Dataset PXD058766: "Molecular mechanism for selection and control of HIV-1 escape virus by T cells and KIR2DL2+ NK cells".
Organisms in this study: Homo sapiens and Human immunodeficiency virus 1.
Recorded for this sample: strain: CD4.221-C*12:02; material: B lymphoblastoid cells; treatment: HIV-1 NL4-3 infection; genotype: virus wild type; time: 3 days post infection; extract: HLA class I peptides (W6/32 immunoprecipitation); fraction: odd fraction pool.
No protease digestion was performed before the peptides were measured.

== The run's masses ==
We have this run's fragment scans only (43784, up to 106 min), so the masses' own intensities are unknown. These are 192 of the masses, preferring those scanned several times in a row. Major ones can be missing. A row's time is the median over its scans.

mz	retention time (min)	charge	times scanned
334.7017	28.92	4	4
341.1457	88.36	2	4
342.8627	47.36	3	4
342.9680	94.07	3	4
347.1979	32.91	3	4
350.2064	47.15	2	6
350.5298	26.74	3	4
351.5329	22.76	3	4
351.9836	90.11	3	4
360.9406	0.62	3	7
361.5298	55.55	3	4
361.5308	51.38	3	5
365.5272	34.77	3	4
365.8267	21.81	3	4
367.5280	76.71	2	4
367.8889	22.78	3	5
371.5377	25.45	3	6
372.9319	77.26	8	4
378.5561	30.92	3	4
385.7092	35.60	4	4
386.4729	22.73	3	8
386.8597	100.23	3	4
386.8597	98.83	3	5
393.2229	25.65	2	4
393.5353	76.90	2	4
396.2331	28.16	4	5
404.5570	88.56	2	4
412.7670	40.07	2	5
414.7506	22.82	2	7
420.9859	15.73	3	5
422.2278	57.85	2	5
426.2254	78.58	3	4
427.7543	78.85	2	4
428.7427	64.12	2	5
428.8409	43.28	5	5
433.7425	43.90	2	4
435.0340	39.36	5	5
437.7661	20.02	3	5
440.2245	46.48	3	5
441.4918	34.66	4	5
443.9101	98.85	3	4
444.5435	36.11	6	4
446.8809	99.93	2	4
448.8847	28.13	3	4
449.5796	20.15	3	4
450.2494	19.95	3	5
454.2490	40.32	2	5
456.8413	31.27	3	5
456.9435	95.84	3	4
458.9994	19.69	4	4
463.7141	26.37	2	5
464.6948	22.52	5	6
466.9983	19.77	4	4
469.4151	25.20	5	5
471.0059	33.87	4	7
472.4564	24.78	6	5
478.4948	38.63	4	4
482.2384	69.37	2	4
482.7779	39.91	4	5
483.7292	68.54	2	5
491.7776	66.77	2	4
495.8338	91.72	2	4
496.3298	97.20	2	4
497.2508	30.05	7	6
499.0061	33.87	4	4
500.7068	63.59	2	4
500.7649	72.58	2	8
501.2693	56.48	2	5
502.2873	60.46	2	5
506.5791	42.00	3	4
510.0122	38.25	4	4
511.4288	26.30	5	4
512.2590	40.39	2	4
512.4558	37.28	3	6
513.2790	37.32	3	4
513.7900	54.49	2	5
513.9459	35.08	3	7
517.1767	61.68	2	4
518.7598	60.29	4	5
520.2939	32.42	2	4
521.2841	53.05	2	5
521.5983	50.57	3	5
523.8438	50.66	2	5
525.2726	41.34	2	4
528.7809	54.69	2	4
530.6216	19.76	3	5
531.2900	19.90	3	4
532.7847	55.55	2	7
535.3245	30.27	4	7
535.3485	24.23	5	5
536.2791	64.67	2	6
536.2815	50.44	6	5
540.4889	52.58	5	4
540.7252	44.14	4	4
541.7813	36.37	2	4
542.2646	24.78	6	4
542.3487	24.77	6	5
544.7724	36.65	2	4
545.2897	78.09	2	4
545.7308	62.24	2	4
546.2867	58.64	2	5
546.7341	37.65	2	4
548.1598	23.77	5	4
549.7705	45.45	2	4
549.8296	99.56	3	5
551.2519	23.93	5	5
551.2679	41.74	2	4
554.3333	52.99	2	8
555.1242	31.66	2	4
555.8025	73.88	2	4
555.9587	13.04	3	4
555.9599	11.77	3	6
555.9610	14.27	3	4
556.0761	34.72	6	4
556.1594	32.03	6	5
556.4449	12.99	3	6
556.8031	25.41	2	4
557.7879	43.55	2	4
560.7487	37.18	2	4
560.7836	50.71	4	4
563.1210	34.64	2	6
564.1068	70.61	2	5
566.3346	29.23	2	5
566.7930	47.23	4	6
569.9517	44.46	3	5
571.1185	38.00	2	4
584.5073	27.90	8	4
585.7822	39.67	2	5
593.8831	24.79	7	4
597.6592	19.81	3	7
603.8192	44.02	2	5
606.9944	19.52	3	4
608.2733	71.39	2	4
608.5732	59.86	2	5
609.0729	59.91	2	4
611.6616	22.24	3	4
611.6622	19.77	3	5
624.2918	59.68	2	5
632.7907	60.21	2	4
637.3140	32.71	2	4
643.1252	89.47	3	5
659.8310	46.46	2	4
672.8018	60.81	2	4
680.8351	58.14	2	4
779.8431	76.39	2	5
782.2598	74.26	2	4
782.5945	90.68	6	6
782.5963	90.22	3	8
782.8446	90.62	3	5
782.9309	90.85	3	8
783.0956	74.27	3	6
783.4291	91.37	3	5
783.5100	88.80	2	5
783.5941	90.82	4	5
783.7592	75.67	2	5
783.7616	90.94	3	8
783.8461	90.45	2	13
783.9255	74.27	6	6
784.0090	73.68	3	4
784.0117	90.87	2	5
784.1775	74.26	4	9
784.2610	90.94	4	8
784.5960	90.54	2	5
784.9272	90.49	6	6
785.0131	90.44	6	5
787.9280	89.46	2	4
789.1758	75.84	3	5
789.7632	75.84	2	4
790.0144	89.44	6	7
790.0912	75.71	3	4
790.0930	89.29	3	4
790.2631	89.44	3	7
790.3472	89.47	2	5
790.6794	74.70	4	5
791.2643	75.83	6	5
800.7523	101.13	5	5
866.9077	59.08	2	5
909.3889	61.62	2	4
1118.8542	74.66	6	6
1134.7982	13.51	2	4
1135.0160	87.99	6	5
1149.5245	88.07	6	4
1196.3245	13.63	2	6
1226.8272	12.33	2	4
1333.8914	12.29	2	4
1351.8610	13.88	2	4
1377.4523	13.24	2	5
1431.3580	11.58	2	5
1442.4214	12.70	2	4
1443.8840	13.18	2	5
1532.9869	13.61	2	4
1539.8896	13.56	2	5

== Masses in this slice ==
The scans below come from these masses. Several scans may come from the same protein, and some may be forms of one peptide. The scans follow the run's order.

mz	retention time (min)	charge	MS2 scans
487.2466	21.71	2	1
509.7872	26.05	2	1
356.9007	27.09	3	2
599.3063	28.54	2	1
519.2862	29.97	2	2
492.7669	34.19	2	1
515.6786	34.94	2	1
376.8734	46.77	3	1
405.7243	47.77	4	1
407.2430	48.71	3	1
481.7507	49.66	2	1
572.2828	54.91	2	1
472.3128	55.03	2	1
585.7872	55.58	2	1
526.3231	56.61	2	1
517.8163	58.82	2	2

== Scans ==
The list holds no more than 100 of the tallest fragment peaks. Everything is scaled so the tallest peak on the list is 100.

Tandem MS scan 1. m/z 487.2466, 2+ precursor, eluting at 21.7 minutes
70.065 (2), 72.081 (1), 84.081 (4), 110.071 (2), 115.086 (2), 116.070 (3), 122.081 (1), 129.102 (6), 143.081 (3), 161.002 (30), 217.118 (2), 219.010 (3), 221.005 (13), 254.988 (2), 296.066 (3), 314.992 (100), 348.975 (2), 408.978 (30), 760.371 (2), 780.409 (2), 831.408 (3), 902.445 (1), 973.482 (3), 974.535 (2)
Interpreted peaks:
ion	m/z
Imm-K-NH3	84.081
Imm-H	110.071
a2+	115.086
b2+	143.081
y6+	760.371
y7+	831.408
y8+	902.445
parent+	973.482
Proposed peptide: AAASKNQHF (0.85); alternatively AAAVRQM[+15.9949]NP (0.05)
More than one peptide fits the precursor and some of the fragments.

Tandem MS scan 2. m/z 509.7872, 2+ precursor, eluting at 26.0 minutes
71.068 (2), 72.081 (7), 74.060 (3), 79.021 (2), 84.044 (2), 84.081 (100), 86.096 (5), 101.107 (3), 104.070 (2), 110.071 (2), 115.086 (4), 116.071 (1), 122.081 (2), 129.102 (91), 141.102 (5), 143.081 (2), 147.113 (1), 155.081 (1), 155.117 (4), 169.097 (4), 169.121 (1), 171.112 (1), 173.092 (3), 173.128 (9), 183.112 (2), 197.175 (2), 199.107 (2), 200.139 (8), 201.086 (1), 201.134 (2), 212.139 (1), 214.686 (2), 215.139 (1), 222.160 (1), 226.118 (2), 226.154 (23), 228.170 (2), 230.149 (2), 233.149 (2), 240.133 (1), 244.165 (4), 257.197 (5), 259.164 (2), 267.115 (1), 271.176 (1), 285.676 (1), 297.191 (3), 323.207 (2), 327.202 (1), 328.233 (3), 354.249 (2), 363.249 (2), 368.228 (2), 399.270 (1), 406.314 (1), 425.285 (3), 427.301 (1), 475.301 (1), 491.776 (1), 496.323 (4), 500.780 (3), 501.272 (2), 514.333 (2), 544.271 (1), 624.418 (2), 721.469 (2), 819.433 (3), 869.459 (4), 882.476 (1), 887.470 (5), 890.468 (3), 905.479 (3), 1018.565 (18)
Interpreted peaks:
ion	m/z
Imm-T	74.060
Imm-K-NH3	84.081
Imm-L/I	86.096
a1+	101.107
Imm-H	110.071
b2-NH3+	183.112
b2+	200.139
y2-H2O+	215.139
y2+	233.149
b4+	475.301
parent-H2O++	500.780
parent-NH3++	501.272
y5+	544.271
y7+	819.433
b8-H2O+	869.459
b8+	887.470
y8+	890.468
parent+	1018.565
Proposed peptide: KAFKHSSTL (0.90)

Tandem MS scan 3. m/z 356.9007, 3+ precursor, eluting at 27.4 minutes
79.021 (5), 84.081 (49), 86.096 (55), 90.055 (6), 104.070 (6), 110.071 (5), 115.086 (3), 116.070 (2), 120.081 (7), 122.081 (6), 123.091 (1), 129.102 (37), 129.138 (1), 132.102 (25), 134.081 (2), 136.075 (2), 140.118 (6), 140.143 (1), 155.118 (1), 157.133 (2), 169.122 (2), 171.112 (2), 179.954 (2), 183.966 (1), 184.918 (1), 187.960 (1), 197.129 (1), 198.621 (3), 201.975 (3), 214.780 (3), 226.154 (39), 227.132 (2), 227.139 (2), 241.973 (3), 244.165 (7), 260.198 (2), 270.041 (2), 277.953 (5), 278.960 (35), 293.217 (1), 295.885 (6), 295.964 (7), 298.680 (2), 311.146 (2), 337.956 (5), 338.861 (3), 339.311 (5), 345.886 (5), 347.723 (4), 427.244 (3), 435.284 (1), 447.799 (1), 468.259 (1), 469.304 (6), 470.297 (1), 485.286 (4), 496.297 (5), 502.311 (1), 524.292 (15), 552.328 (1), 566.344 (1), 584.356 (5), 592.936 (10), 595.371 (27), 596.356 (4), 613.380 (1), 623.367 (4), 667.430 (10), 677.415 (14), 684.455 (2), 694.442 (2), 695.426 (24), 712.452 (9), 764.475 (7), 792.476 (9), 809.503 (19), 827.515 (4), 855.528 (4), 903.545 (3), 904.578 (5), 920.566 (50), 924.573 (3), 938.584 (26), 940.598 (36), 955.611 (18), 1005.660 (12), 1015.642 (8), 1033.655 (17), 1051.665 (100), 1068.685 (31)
Interpreted peaks:
ion	m/z
Imm-K-NH3	84.081
Imm-L/I	86.096
y1+	132.102
y2+	260.198
b5-NH3++	298.680
b6-H2O++	347.723
y7++	435.284
b4-NH3+	468.259
b8++	469.304
b4+	485.286
b5-H2O+	595.371
b5-NH3+	596.356
b5+	613.380
a6+	684.455
b6-H2O+	694.442
b6-NH3+	695.426
b6+	712.452
b7-NH3+	792.476
b7+	809.503
b8-NH3+	920.566
y8+	940.598
Proposed peptide: KAREKVPKL (0.99)

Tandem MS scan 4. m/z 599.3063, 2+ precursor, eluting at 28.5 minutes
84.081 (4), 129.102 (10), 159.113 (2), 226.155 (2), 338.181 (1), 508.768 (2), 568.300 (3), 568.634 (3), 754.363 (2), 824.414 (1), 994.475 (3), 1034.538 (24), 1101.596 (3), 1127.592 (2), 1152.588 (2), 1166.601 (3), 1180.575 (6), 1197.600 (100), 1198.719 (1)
Interpreted peaks:
ion	m/z
Imm-K-NH3	84.081
a2+	159.113
y2+	338.181
b8++	508.768
y5+	754.363
y7-NH3+	994.475
parent+	1197.600
Proposed peptide: SVKEMRERY (0.90)

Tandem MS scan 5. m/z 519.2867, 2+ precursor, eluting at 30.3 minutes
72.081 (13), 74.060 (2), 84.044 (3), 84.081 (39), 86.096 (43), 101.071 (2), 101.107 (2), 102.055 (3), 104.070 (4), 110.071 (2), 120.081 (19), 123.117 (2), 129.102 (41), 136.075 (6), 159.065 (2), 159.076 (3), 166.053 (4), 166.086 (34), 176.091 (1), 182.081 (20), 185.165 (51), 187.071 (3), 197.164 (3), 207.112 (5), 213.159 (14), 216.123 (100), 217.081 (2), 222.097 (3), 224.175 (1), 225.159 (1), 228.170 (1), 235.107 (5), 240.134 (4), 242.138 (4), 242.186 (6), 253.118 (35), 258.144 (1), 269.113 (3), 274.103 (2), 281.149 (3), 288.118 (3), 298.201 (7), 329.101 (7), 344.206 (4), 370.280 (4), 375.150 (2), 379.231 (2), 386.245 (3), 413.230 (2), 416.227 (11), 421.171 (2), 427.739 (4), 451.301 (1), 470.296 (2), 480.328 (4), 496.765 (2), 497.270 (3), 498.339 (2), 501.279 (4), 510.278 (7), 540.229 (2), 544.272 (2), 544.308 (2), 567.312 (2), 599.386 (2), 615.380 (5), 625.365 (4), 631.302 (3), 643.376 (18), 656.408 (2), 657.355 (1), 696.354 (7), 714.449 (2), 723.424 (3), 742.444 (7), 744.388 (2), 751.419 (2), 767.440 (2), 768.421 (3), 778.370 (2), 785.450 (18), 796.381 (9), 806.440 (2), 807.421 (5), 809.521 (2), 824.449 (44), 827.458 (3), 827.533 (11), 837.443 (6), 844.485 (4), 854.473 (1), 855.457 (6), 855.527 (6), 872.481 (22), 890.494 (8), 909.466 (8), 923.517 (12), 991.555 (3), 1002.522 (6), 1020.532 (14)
Interpreted peaks:
ion	m/z
Imm-T	74.060
Imm-E-H2O	84.044
Imm-K-NH3	84.081
Imm-L/I	86.096
Imm-Q	101.071
a1+	101.107
Imm-E	102.055
Imm-F	120.081
y1+	166.086
b2-H2O+	224.175
b2-NH3+	225.159
y2-H2O+	235.107
b2+	242.186
y2+	253.118
internal GES	274.103
internal TGE	288.118
b3+	370.280
internal TGES	375.150
y4-H2O+	421.171
b8-H2O++	427.739
b4-H2O+	480.328
b4+	498.339
parent-H2O++	510.278
y5+	540.229
b5+	599.386
b6+	656.408
b7-H2O+	767.440
b7-NH3+	768.421
y7-H2O+	778.370
b7+	785.450
y7+	796.381
a8+	844.485
b8-H2O+	854.473
b8-NH3+	855.457
b8+	872.481
y8+	909.466
Proposed peptide: KLKQTGESF (0.99)
Another precursor seems to contribute: IVKEKGTVY (2+, m/z 518.81): y1+ 182.081, b2+ 213.159, y2+ 281.149, b4+ 470.296, y5+ 567.312, y6+ 696.354, y7+ 824.449, b8+ 855.527, y8+ 923.517

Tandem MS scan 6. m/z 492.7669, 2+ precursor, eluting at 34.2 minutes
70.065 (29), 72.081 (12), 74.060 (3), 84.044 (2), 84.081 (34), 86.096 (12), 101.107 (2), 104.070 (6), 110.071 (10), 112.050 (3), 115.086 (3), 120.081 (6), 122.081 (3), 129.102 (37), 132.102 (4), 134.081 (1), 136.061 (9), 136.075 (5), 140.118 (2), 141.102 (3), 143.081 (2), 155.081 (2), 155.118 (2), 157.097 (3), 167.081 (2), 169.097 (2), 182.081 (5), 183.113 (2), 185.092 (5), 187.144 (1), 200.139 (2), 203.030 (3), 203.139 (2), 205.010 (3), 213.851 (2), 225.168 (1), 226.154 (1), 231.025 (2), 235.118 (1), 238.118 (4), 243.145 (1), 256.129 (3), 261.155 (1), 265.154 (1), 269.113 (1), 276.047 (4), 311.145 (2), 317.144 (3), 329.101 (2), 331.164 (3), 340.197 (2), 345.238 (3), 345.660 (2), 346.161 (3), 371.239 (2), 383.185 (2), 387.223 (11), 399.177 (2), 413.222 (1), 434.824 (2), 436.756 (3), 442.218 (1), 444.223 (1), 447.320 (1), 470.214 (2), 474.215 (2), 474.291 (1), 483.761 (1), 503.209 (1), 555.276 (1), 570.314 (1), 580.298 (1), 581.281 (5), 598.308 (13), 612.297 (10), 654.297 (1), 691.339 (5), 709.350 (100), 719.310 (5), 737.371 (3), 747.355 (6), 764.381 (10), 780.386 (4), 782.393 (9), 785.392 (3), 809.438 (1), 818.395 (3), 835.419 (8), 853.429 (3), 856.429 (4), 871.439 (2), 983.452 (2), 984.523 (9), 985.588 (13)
Interpreted peaks:
ion	m/z
Imm-P	70.065
Imm-K-NH3	84.081
Imm-L/I	86.096
a1+	101.107
Imm-H	110.071
Imm-F	120.081
y1+	132.102
b2-NH3+	183.113
b2+	200.139
y2+	203.139
internal PSA-H2O	238.118
internal PSA	256.129
b7-NH3++	383.185
y4+	387.223
internal FNH	399.177
b4-NH3+	444.223
internal AFNH	470.214
parent-H2O++	483.761
a5+	570.314
b5-H2O+	580.298
b5-NH3+	581.281
b5+	598.308
b7-H2O+	764.381
b7+	782.393
y7+	785.392
b8-H2O+	835.419
b8+	853.429
y8+	856.429
parent+	984.523
Proposed peptide: KAFNHPSAL (0.99)

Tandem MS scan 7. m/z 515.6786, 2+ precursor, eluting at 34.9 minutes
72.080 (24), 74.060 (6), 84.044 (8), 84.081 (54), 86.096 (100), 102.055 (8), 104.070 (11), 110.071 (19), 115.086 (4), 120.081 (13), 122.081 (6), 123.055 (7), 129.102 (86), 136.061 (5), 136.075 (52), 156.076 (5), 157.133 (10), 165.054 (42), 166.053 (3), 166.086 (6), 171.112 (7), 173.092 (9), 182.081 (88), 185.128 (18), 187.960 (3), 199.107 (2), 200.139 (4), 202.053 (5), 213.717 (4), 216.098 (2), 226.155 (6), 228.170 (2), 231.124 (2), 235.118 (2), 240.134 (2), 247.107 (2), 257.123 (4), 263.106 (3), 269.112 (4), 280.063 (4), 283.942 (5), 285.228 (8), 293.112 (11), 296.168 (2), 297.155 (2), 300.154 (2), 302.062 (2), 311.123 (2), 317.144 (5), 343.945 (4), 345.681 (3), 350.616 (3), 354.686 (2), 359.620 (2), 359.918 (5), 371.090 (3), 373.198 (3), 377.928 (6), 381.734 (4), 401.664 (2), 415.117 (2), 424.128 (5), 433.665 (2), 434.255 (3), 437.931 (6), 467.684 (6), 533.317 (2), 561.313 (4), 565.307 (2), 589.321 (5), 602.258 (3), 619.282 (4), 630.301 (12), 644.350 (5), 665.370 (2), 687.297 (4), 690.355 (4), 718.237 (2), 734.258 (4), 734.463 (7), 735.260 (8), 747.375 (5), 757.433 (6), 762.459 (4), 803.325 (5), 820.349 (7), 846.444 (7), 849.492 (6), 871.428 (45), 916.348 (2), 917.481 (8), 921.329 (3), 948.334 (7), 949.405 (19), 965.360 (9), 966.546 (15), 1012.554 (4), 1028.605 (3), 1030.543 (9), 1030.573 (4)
Interpreted peaks: none made
Proposed peptide: none found

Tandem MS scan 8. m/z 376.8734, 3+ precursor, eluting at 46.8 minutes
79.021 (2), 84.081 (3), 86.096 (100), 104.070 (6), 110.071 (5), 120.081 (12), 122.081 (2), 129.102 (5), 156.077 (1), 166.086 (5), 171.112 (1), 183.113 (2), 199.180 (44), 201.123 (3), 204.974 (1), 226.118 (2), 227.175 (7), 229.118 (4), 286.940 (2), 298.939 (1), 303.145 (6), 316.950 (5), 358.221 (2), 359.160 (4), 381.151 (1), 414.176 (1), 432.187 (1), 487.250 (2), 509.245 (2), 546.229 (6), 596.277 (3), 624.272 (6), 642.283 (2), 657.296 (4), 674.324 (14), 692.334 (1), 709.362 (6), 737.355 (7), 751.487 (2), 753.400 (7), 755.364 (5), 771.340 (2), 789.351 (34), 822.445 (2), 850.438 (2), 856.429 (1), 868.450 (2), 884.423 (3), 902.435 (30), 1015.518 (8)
Interpreted peaks:
ion	m/z
Imm-K-NH3	84.081
Imm-L/I	86.096
Imm-H	110.071
Imm-F	120.081
y1+	166.086
a2+	199.180
internal ID-CO	201.123
b2+	227.175
internal ID	229.118
y2+	303.145
internal NEH	381.151
y3-H2O+	414.176
y3+	432.187
internal KNEH	509.245
y4+	546.229
y5-NH3+	657.296
y5+	674.324
y6-H2O+	771.340
y6+	789.351
y7-H2O+	884.423
y7+	902.435
y8+	1015.518
Proposed peptide: LIIDKNEHF (0.99)

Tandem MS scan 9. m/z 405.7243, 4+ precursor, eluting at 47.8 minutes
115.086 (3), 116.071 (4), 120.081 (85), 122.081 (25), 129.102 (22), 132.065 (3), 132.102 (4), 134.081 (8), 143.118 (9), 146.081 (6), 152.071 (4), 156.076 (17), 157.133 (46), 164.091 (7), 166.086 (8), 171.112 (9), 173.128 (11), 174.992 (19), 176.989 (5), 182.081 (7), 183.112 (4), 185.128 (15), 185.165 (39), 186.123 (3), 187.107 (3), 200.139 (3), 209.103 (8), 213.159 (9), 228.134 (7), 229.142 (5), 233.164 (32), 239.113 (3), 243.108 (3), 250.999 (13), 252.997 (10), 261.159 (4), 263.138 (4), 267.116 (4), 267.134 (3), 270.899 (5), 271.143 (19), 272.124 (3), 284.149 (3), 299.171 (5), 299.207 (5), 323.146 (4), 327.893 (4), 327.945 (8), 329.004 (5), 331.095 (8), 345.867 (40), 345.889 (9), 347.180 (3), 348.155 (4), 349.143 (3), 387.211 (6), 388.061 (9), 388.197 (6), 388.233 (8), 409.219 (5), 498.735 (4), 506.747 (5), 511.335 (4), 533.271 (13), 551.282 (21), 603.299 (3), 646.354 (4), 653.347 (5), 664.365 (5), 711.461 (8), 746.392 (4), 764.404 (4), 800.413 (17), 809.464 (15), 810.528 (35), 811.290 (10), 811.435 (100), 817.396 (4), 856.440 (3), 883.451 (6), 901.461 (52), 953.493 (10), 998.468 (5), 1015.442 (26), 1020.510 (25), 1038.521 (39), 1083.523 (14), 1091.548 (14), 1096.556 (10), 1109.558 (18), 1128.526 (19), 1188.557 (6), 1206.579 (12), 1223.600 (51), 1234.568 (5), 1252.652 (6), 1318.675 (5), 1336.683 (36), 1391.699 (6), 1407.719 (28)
Interpreted peaks:
ion	m/z
Imm-F	120.081
y1+	156.076
a2+	185.165
b2+	213.159
internal ALN	299.171
internal NAH	323.146
y11-H2O++	603.299
y6+	653.347
y7+	800.413
y8-H2O+	883.451
y8+	901.461
y9-H2O+	1020.510
y9+	1038.521
y10-H2O+	1091.548
y10+	1109.558
y11-NH3+	1206.579
y11+	1223.600
y12-H2O+	1318.675
y12+	1336.683
y13+	1407.719
Proposed peptide: IVALNAHTFLRNGGH (0.99)

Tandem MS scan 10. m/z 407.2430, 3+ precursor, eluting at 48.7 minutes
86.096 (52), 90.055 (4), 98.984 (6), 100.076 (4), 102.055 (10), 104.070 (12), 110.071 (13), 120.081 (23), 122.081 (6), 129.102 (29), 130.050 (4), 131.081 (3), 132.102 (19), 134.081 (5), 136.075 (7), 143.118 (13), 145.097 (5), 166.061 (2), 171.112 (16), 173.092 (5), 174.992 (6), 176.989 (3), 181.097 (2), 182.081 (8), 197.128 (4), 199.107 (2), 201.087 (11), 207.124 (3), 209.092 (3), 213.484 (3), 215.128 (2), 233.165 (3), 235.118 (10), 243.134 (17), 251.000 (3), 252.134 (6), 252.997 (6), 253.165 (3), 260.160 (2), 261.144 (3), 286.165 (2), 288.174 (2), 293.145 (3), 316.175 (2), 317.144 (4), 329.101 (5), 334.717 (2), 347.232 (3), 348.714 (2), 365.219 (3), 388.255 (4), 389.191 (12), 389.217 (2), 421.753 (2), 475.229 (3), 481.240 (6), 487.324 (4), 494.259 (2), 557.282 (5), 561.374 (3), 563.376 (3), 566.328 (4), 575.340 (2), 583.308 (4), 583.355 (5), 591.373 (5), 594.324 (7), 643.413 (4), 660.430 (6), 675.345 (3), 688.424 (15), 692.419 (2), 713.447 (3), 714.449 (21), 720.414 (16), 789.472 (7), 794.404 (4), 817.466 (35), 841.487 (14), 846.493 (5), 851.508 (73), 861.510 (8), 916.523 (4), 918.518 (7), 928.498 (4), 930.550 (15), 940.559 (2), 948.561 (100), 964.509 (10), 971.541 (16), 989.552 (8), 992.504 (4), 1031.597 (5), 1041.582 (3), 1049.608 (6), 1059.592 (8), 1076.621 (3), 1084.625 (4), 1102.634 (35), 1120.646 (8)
Interpreted peaks:
ion	m/z
Imm-L/I	86.096
Imm-E	102.055
Imm-H	110.071
y1+	132.102
a2+	143.118
internal AT-CO	145.097
b2+	171.112
internal AT	173.092
internal TP-H2O	181.097
internal TP	199.107
internal PH-CO	207.124
internal PH	235.118
y2-H2O+	243.134
y2+	261.144
internal PHARI	575.340
y5+	643.413
internal PHARII	688.424
y6+	714.449
b8+	846.493
y7+	851.508
y8-H2O+	930.550
y8+	948.561
y9-H2O+	1031.597
y9+	1049.608
y10-H2O+	1102.634
y10+	1120.646
Proposed peptide: VATPHARIIEL (0.99)

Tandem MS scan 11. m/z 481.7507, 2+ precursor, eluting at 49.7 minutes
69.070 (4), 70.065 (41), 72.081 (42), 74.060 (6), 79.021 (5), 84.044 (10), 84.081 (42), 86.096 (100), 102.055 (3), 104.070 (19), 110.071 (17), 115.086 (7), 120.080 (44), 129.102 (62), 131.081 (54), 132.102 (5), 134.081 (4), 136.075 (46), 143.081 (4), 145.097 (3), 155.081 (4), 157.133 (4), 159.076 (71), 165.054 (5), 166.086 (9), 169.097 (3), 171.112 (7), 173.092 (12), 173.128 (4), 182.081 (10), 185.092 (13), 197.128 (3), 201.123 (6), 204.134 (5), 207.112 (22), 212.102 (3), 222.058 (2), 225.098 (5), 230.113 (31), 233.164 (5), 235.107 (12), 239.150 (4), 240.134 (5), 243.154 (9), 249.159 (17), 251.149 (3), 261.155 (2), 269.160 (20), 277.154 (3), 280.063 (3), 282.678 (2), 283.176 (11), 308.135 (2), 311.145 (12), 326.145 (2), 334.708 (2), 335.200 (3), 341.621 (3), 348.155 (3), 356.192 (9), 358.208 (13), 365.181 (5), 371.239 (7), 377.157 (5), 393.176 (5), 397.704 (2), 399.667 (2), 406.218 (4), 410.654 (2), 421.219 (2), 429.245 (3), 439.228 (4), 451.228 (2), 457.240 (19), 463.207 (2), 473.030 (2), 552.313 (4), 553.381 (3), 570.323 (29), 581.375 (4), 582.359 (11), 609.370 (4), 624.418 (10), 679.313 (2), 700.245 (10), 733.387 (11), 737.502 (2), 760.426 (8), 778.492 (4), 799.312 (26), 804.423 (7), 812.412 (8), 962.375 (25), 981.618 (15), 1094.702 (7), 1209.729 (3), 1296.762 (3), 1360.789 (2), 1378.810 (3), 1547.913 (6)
Interpreted peaks:
ion	m/z
Imm-T	74.060
Imm-L/I	86.096
Imm-H	110.071
a2+	131.081
y1+	132.102
Imm-Y	136.075
b2+	159.076
b3-H2O+	212.102
b3+	230.113
y2-H2O+	251.149
y2+	269.160
internal TSH-H2O	308.135
internal TSH	326.145
y3+	356.192
a4+	365.181
b4+	393.176
y4-H2O+	439.228
y4+	457.240
y5-H2O+	552.313
y5+	570.323
y6+	733.387
y7+	804.423
Proposed peptide: SAAYITSHL (0.99)

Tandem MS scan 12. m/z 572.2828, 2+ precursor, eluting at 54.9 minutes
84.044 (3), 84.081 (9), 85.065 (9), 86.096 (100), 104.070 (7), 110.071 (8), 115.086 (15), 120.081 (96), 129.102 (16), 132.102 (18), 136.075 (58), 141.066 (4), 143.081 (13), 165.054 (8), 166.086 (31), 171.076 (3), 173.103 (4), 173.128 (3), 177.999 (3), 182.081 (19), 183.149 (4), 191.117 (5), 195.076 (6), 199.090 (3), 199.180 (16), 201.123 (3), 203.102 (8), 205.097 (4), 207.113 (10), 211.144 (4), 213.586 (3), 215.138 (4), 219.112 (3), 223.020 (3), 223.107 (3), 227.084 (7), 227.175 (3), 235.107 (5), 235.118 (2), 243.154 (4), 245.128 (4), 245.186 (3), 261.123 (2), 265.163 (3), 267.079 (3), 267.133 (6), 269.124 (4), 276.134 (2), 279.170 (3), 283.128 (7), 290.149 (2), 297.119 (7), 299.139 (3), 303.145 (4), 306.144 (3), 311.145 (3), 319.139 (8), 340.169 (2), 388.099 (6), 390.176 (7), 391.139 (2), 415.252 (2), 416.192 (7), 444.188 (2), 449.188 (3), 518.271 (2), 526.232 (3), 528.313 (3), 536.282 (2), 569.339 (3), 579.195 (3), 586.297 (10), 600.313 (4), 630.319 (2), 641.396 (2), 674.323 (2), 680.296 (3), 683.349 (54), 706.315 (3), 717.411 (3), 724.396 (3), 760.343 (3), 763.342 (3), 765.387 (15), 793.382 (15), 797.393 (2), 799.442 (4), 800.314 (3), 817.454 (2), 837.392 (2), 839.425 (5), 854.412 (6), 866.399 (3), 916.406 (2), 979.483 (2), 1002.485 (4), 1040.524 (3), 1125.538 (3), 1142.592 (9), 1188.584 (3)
Interpreted peaks:
ion	m/z
Imm-H	110.071
a2+	115.086
Imm-F	120.081
b2+	143.081
y1+	166.086
internal GNP	269.124
internal AFG	276.134
b3+	290.149
y2+	303.145
internal FGN	319.139
y3+	390.176
internal FGNP	416.192
b5-NH3+	444.188
internal PPVSH	518.271
y5+	586.297
y6+	683.349
y7+	797.393
y8-NH3+	837.392
y8+	854.412
Proposed peptide: AAFGNPPVSHF (0.99)

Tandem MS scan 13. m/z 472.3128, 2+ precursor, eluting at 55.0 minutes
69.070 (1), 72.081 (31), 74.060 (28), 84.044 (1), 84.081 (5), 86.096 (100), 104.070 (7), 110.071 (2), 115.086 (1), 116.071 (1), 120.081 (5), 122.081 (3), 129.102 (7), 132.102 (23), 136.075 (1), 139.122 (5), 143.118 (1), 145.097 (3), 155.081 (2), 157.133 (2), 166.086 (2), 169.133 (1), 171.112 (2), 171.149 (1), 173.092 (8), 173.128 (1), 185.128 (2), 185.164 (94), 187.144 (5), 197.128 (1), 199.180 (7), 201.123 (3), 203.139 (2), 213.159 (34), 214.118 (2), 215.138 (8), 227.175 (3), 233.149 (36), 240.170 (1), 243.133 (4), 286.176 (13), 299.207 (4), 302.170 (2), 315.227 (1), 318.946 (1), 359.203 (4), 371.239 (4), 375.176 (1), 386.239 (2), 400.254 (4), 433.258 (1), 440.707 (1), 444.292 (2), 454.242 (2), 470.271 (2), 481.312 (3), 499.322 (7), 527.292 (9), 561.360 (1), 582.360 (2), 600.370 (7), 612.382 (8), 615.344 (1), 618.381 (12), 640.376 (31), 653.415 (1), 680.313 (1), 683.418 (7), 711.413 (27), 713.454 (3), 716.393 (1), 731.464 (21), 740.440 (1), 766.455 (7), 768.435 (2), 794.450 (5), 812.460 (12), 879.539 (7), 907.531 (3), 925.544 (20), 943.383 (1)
Interpreted peaks:
ion	m/z
Imm-V	72.081
Imm-T	74.060
Imm-K-NH3	84.081
Imm-L/I	86.096
y1+	132.102
internal IG-CO	143.118
internal IG	171.112
internal TV-CO	173.128
a2+	185.164
internal II-CO	199.180
internal TV	201.123
b2+	213.159
y2-H2O+	215.138
internal II	227.175
y2+	233.149
internal IGK	299.207
internal TVT	302.170
internal GKTV	386.239
internal IGKT	400.254
y5+	561.360
y6-H2O+	600.370
y6+	618.381
y7-H2O+	713.454
y7+	731.464
Proposed peptide: VIIGKTVTL (0.99)

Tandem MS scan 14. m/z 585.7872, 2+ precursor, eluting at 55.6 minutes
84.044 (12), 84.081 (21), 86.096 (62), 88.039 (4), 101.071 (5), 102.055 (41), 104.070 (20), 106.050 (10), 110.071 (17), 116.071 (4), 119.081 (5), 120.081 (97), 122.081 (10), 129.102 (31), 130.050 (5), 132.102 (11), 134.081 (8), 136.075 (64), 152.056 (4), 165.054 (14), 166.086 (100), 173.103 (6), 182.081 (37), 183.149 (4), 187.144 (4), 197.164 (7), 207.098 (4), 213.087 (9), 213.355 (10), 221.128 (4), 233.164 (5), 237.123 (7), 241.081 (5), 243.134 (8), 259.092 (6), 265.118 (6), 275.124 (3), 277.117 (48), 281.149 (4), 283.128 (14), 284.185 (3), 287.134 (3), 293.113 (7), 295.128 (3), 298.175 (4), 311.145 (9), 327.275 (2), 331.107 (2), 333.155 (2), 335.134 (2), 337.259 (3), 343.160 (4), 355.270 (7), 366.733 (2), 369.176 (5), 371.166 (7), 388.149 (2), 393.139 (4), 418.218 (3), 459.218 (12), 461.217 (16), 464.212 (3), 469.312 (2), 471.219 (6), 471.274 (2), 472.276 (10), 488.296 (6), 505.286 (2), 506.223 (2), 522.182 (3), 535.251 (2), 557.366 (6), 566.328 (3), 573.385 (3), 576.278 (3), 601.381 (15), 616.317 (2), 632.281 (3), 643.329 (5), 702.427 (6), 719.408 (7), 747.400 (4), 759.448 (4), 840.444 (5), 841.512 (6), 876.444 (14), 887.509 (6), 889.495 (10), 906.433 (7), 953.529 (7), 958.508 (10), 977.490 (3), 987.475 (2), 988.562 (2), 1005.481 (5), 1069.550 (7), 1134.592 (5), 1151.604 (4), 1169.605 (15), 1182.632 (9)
Interpreted peaks:
ion	m/z
Imm-E-H2O	84.044
Imm-K-NH3	84.081
Imm-L/I	86.096
Imm-D	88.039
Imm-E	102.055
Imm-F	120.081
Imm-Y	136.075
y1+	166.086
y2-H2O+	277.117
y2+	295.128
a3+	327.275
b3-H2O+	337.259
internal IND	343.160
b3+	355.270
internal NDY	393.139
b4+	469.312
internal INDY	506.223
internal NDYE	522.182
b5-H2O+	566.328
a6+	719.408
b6+	747.400
b7+	876.444
a8+	977.490
b8-H2O+	987.475
b8+	1005.481
Proposed peptide: KIINDYEEF (0.85)

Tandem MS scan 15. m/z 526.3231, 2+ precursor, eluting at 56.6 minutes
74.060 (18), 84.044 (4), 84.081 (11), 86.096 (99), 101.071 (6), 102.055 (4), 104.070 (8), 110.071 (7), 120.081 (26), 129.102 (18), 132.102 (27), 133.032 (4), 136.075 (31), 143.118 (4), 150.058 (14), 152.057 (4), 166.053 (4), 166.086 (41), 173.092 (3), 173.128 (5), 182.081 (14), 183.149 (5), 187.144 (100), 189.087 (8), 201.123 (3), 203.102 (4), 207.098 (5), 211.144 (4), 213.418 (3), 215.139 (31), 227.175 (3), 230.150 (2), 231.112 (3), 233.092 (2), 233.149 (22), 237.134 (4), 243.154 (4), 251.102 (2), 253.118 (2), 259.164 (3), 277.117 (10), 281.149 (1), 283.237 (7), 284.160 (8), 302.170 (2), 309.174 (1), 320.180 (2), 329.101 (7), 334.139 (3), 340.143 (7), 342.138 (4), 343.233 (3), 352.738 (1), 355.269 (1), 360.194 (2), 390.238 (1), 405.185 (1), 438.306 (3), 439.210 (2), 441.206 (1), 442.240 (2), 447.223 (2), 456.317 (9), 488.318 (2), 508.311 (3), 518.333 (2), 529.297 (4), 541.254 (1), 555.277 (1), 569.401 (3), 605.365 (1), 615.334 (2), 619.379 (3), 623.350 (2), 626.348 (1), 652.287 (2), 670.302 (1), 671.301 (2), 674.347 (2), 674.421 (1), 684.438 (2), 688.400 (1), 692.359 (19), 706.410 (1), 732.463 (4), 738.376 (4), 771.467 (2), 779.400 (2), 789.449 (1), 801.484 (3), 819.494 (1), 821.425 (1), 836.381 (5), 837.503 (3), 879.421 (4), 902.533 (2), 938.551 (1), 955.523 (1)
Interpreted peaks:
ion	m/z
Imm-T	74.060
Imm-K-NH3	84.081
Imm-L/I	86.096
y1+	132.102
Imm-Y	136.075
a2+	187.144
internal ST	189.087
b2+	215.139
internal II	227.175
internal TK	230.150
internal YS-H2O	233.092
y2+	233.149
internal YS	251.102
y3-H2O+	302.170
y3+	320.180
b3+	343.233
internal KII	355.269
internal IIY	390.238
b4-H2O+	438.306
b4+	456.317
internal KIIY	518.333
b5+	569.401
b6+	732.463
b7-H2O+	801.484
b7+	819.494
y7+	837.503
b8-H2O+	902.533
y8+	938.551
Proposed peptide: ITKIIYSTL (0.99)

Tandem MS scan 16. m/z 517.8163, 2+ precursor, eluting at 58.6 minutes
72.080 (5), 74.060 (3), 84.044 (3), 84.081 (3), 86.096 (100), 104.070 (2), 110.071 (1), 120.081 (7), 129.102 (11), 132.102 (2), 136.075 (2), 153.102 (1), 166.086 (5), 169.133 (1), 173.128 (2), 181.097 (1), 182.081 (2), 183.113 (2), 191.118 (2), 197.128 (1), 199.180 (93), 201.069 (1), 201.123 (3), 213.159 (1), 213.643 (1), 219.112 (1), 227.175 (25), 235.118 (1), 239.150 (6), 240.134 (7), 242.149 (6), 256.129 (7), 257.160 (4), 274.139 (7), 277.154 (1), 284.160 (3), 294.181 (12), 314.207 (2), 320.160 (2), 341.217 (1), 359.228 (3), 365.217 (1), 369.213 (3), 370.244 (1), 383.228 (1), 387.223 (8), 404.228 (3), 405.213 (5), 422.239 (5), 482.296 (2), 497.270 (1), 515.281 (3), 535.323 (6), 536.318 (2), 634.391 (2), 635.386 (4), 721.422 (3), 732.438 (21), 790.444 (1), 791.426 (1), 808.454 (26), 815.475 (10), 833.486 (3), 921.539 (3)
Interpreted peaks:
ion	m/z
Imm-V	72.080
Imm-Q-NH3	84.044
Imm-K-NH3	84.081
Imm-L/I	86.096
Imm-F	120.081
y1+	166.086
internal IS-CO	173.128
internal IS-H2O	183.113
a2+	199.180
internal IS	201.123
internal VI	213.159
b2+	227.175
internal IQ	242.149
internal SSV-H2O	256.129
internal QK	257.160
internal SSV	274.139
y2-NH3+	277.154
y2+	294.181
b3+	314.207
internal VIQ	341.217
internal IQK	370.244
b4-H2O+	383.228
internal ISSV	387.223
y3-H2O+	404.228
y3-NH3+	405.213
y3+	422.239
b5-H2O+	482.296
y4+	535.323
y5+	634.391
y6+	721.422
y7-H2O+	790.444
y7-NH3+	791.426
y7+	808.454
y8+	921.539
Proposed peptide: IISSVIQKF (0.99)

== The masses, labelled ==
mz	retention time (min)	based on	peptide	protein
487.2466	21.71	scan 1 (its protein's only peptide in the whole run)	AAASKNQHF	RIPOR2 (rests on one peptide)
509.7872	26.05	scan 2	KAFKHSSTL	ZNF714 (or a close relative)
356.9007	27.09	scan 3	KAREKVPKL	CASP8
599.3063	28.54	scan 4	SVKEMRERY	ATP1A1
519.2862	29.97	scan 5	KLKQTGESF	JMJD1C
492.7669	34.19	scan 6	KAFNHPSAL	ZNF714
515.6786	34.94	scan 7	not assigned	-
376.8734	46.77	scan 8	LIIDKNEHF	JMJD1C
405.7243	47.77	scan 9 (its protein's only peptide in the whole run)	IVALNAHTFLRNGGH	FBL (or a close relative) (rests on one peptide)
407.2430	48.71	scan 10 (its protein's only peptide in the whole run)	VATPHARIIEL	APBA3 (rests on one peptide)
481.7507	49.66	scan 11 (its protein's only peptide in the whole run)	SAAYITSHL	VEZF1 (rests on one peptide)
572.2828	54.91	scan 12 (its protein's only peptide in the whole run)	AAFGNPPVSHF	PRRC1 (rests on one peptide)
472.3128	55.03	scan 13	VIIGKTVTL	POLR2B
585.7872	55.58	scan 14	KIINDYEEF	CASP8
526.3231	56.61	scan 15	ITKIIYSTL	SLC25A46
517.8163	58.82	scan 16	IISSVIQKF	SLC25A46

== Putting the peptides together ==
- Scans 2 and 6: 2 peptides of Zinc finger protein 714 (ZNF714, Q96N38). These scans cover residues 207-215 and 263-271 of its 554 residues. 1 of the peptides could also come from a close relative.
- Scans 3 and 14: 2 peptides of Caspase-8 (CASP8, Q14790). These scans cover residues 173-181 and 246-254 of its 479 residues.
- Scans 5 and 8: 2 peptides of Probable JmjC domain-containing histone demethylation protein 2C (JMJD1C, Q15652). These scans cover residues 703-711 and 1707-1715 of its 2540 residues.
- Scans 15 and 16: 2 peptides of Mitochondrial outer membrane protein SLC25A46 (SLC25A46, Q96AG3). These scans cover residues 277-285 and 405-413 of its 418 residues.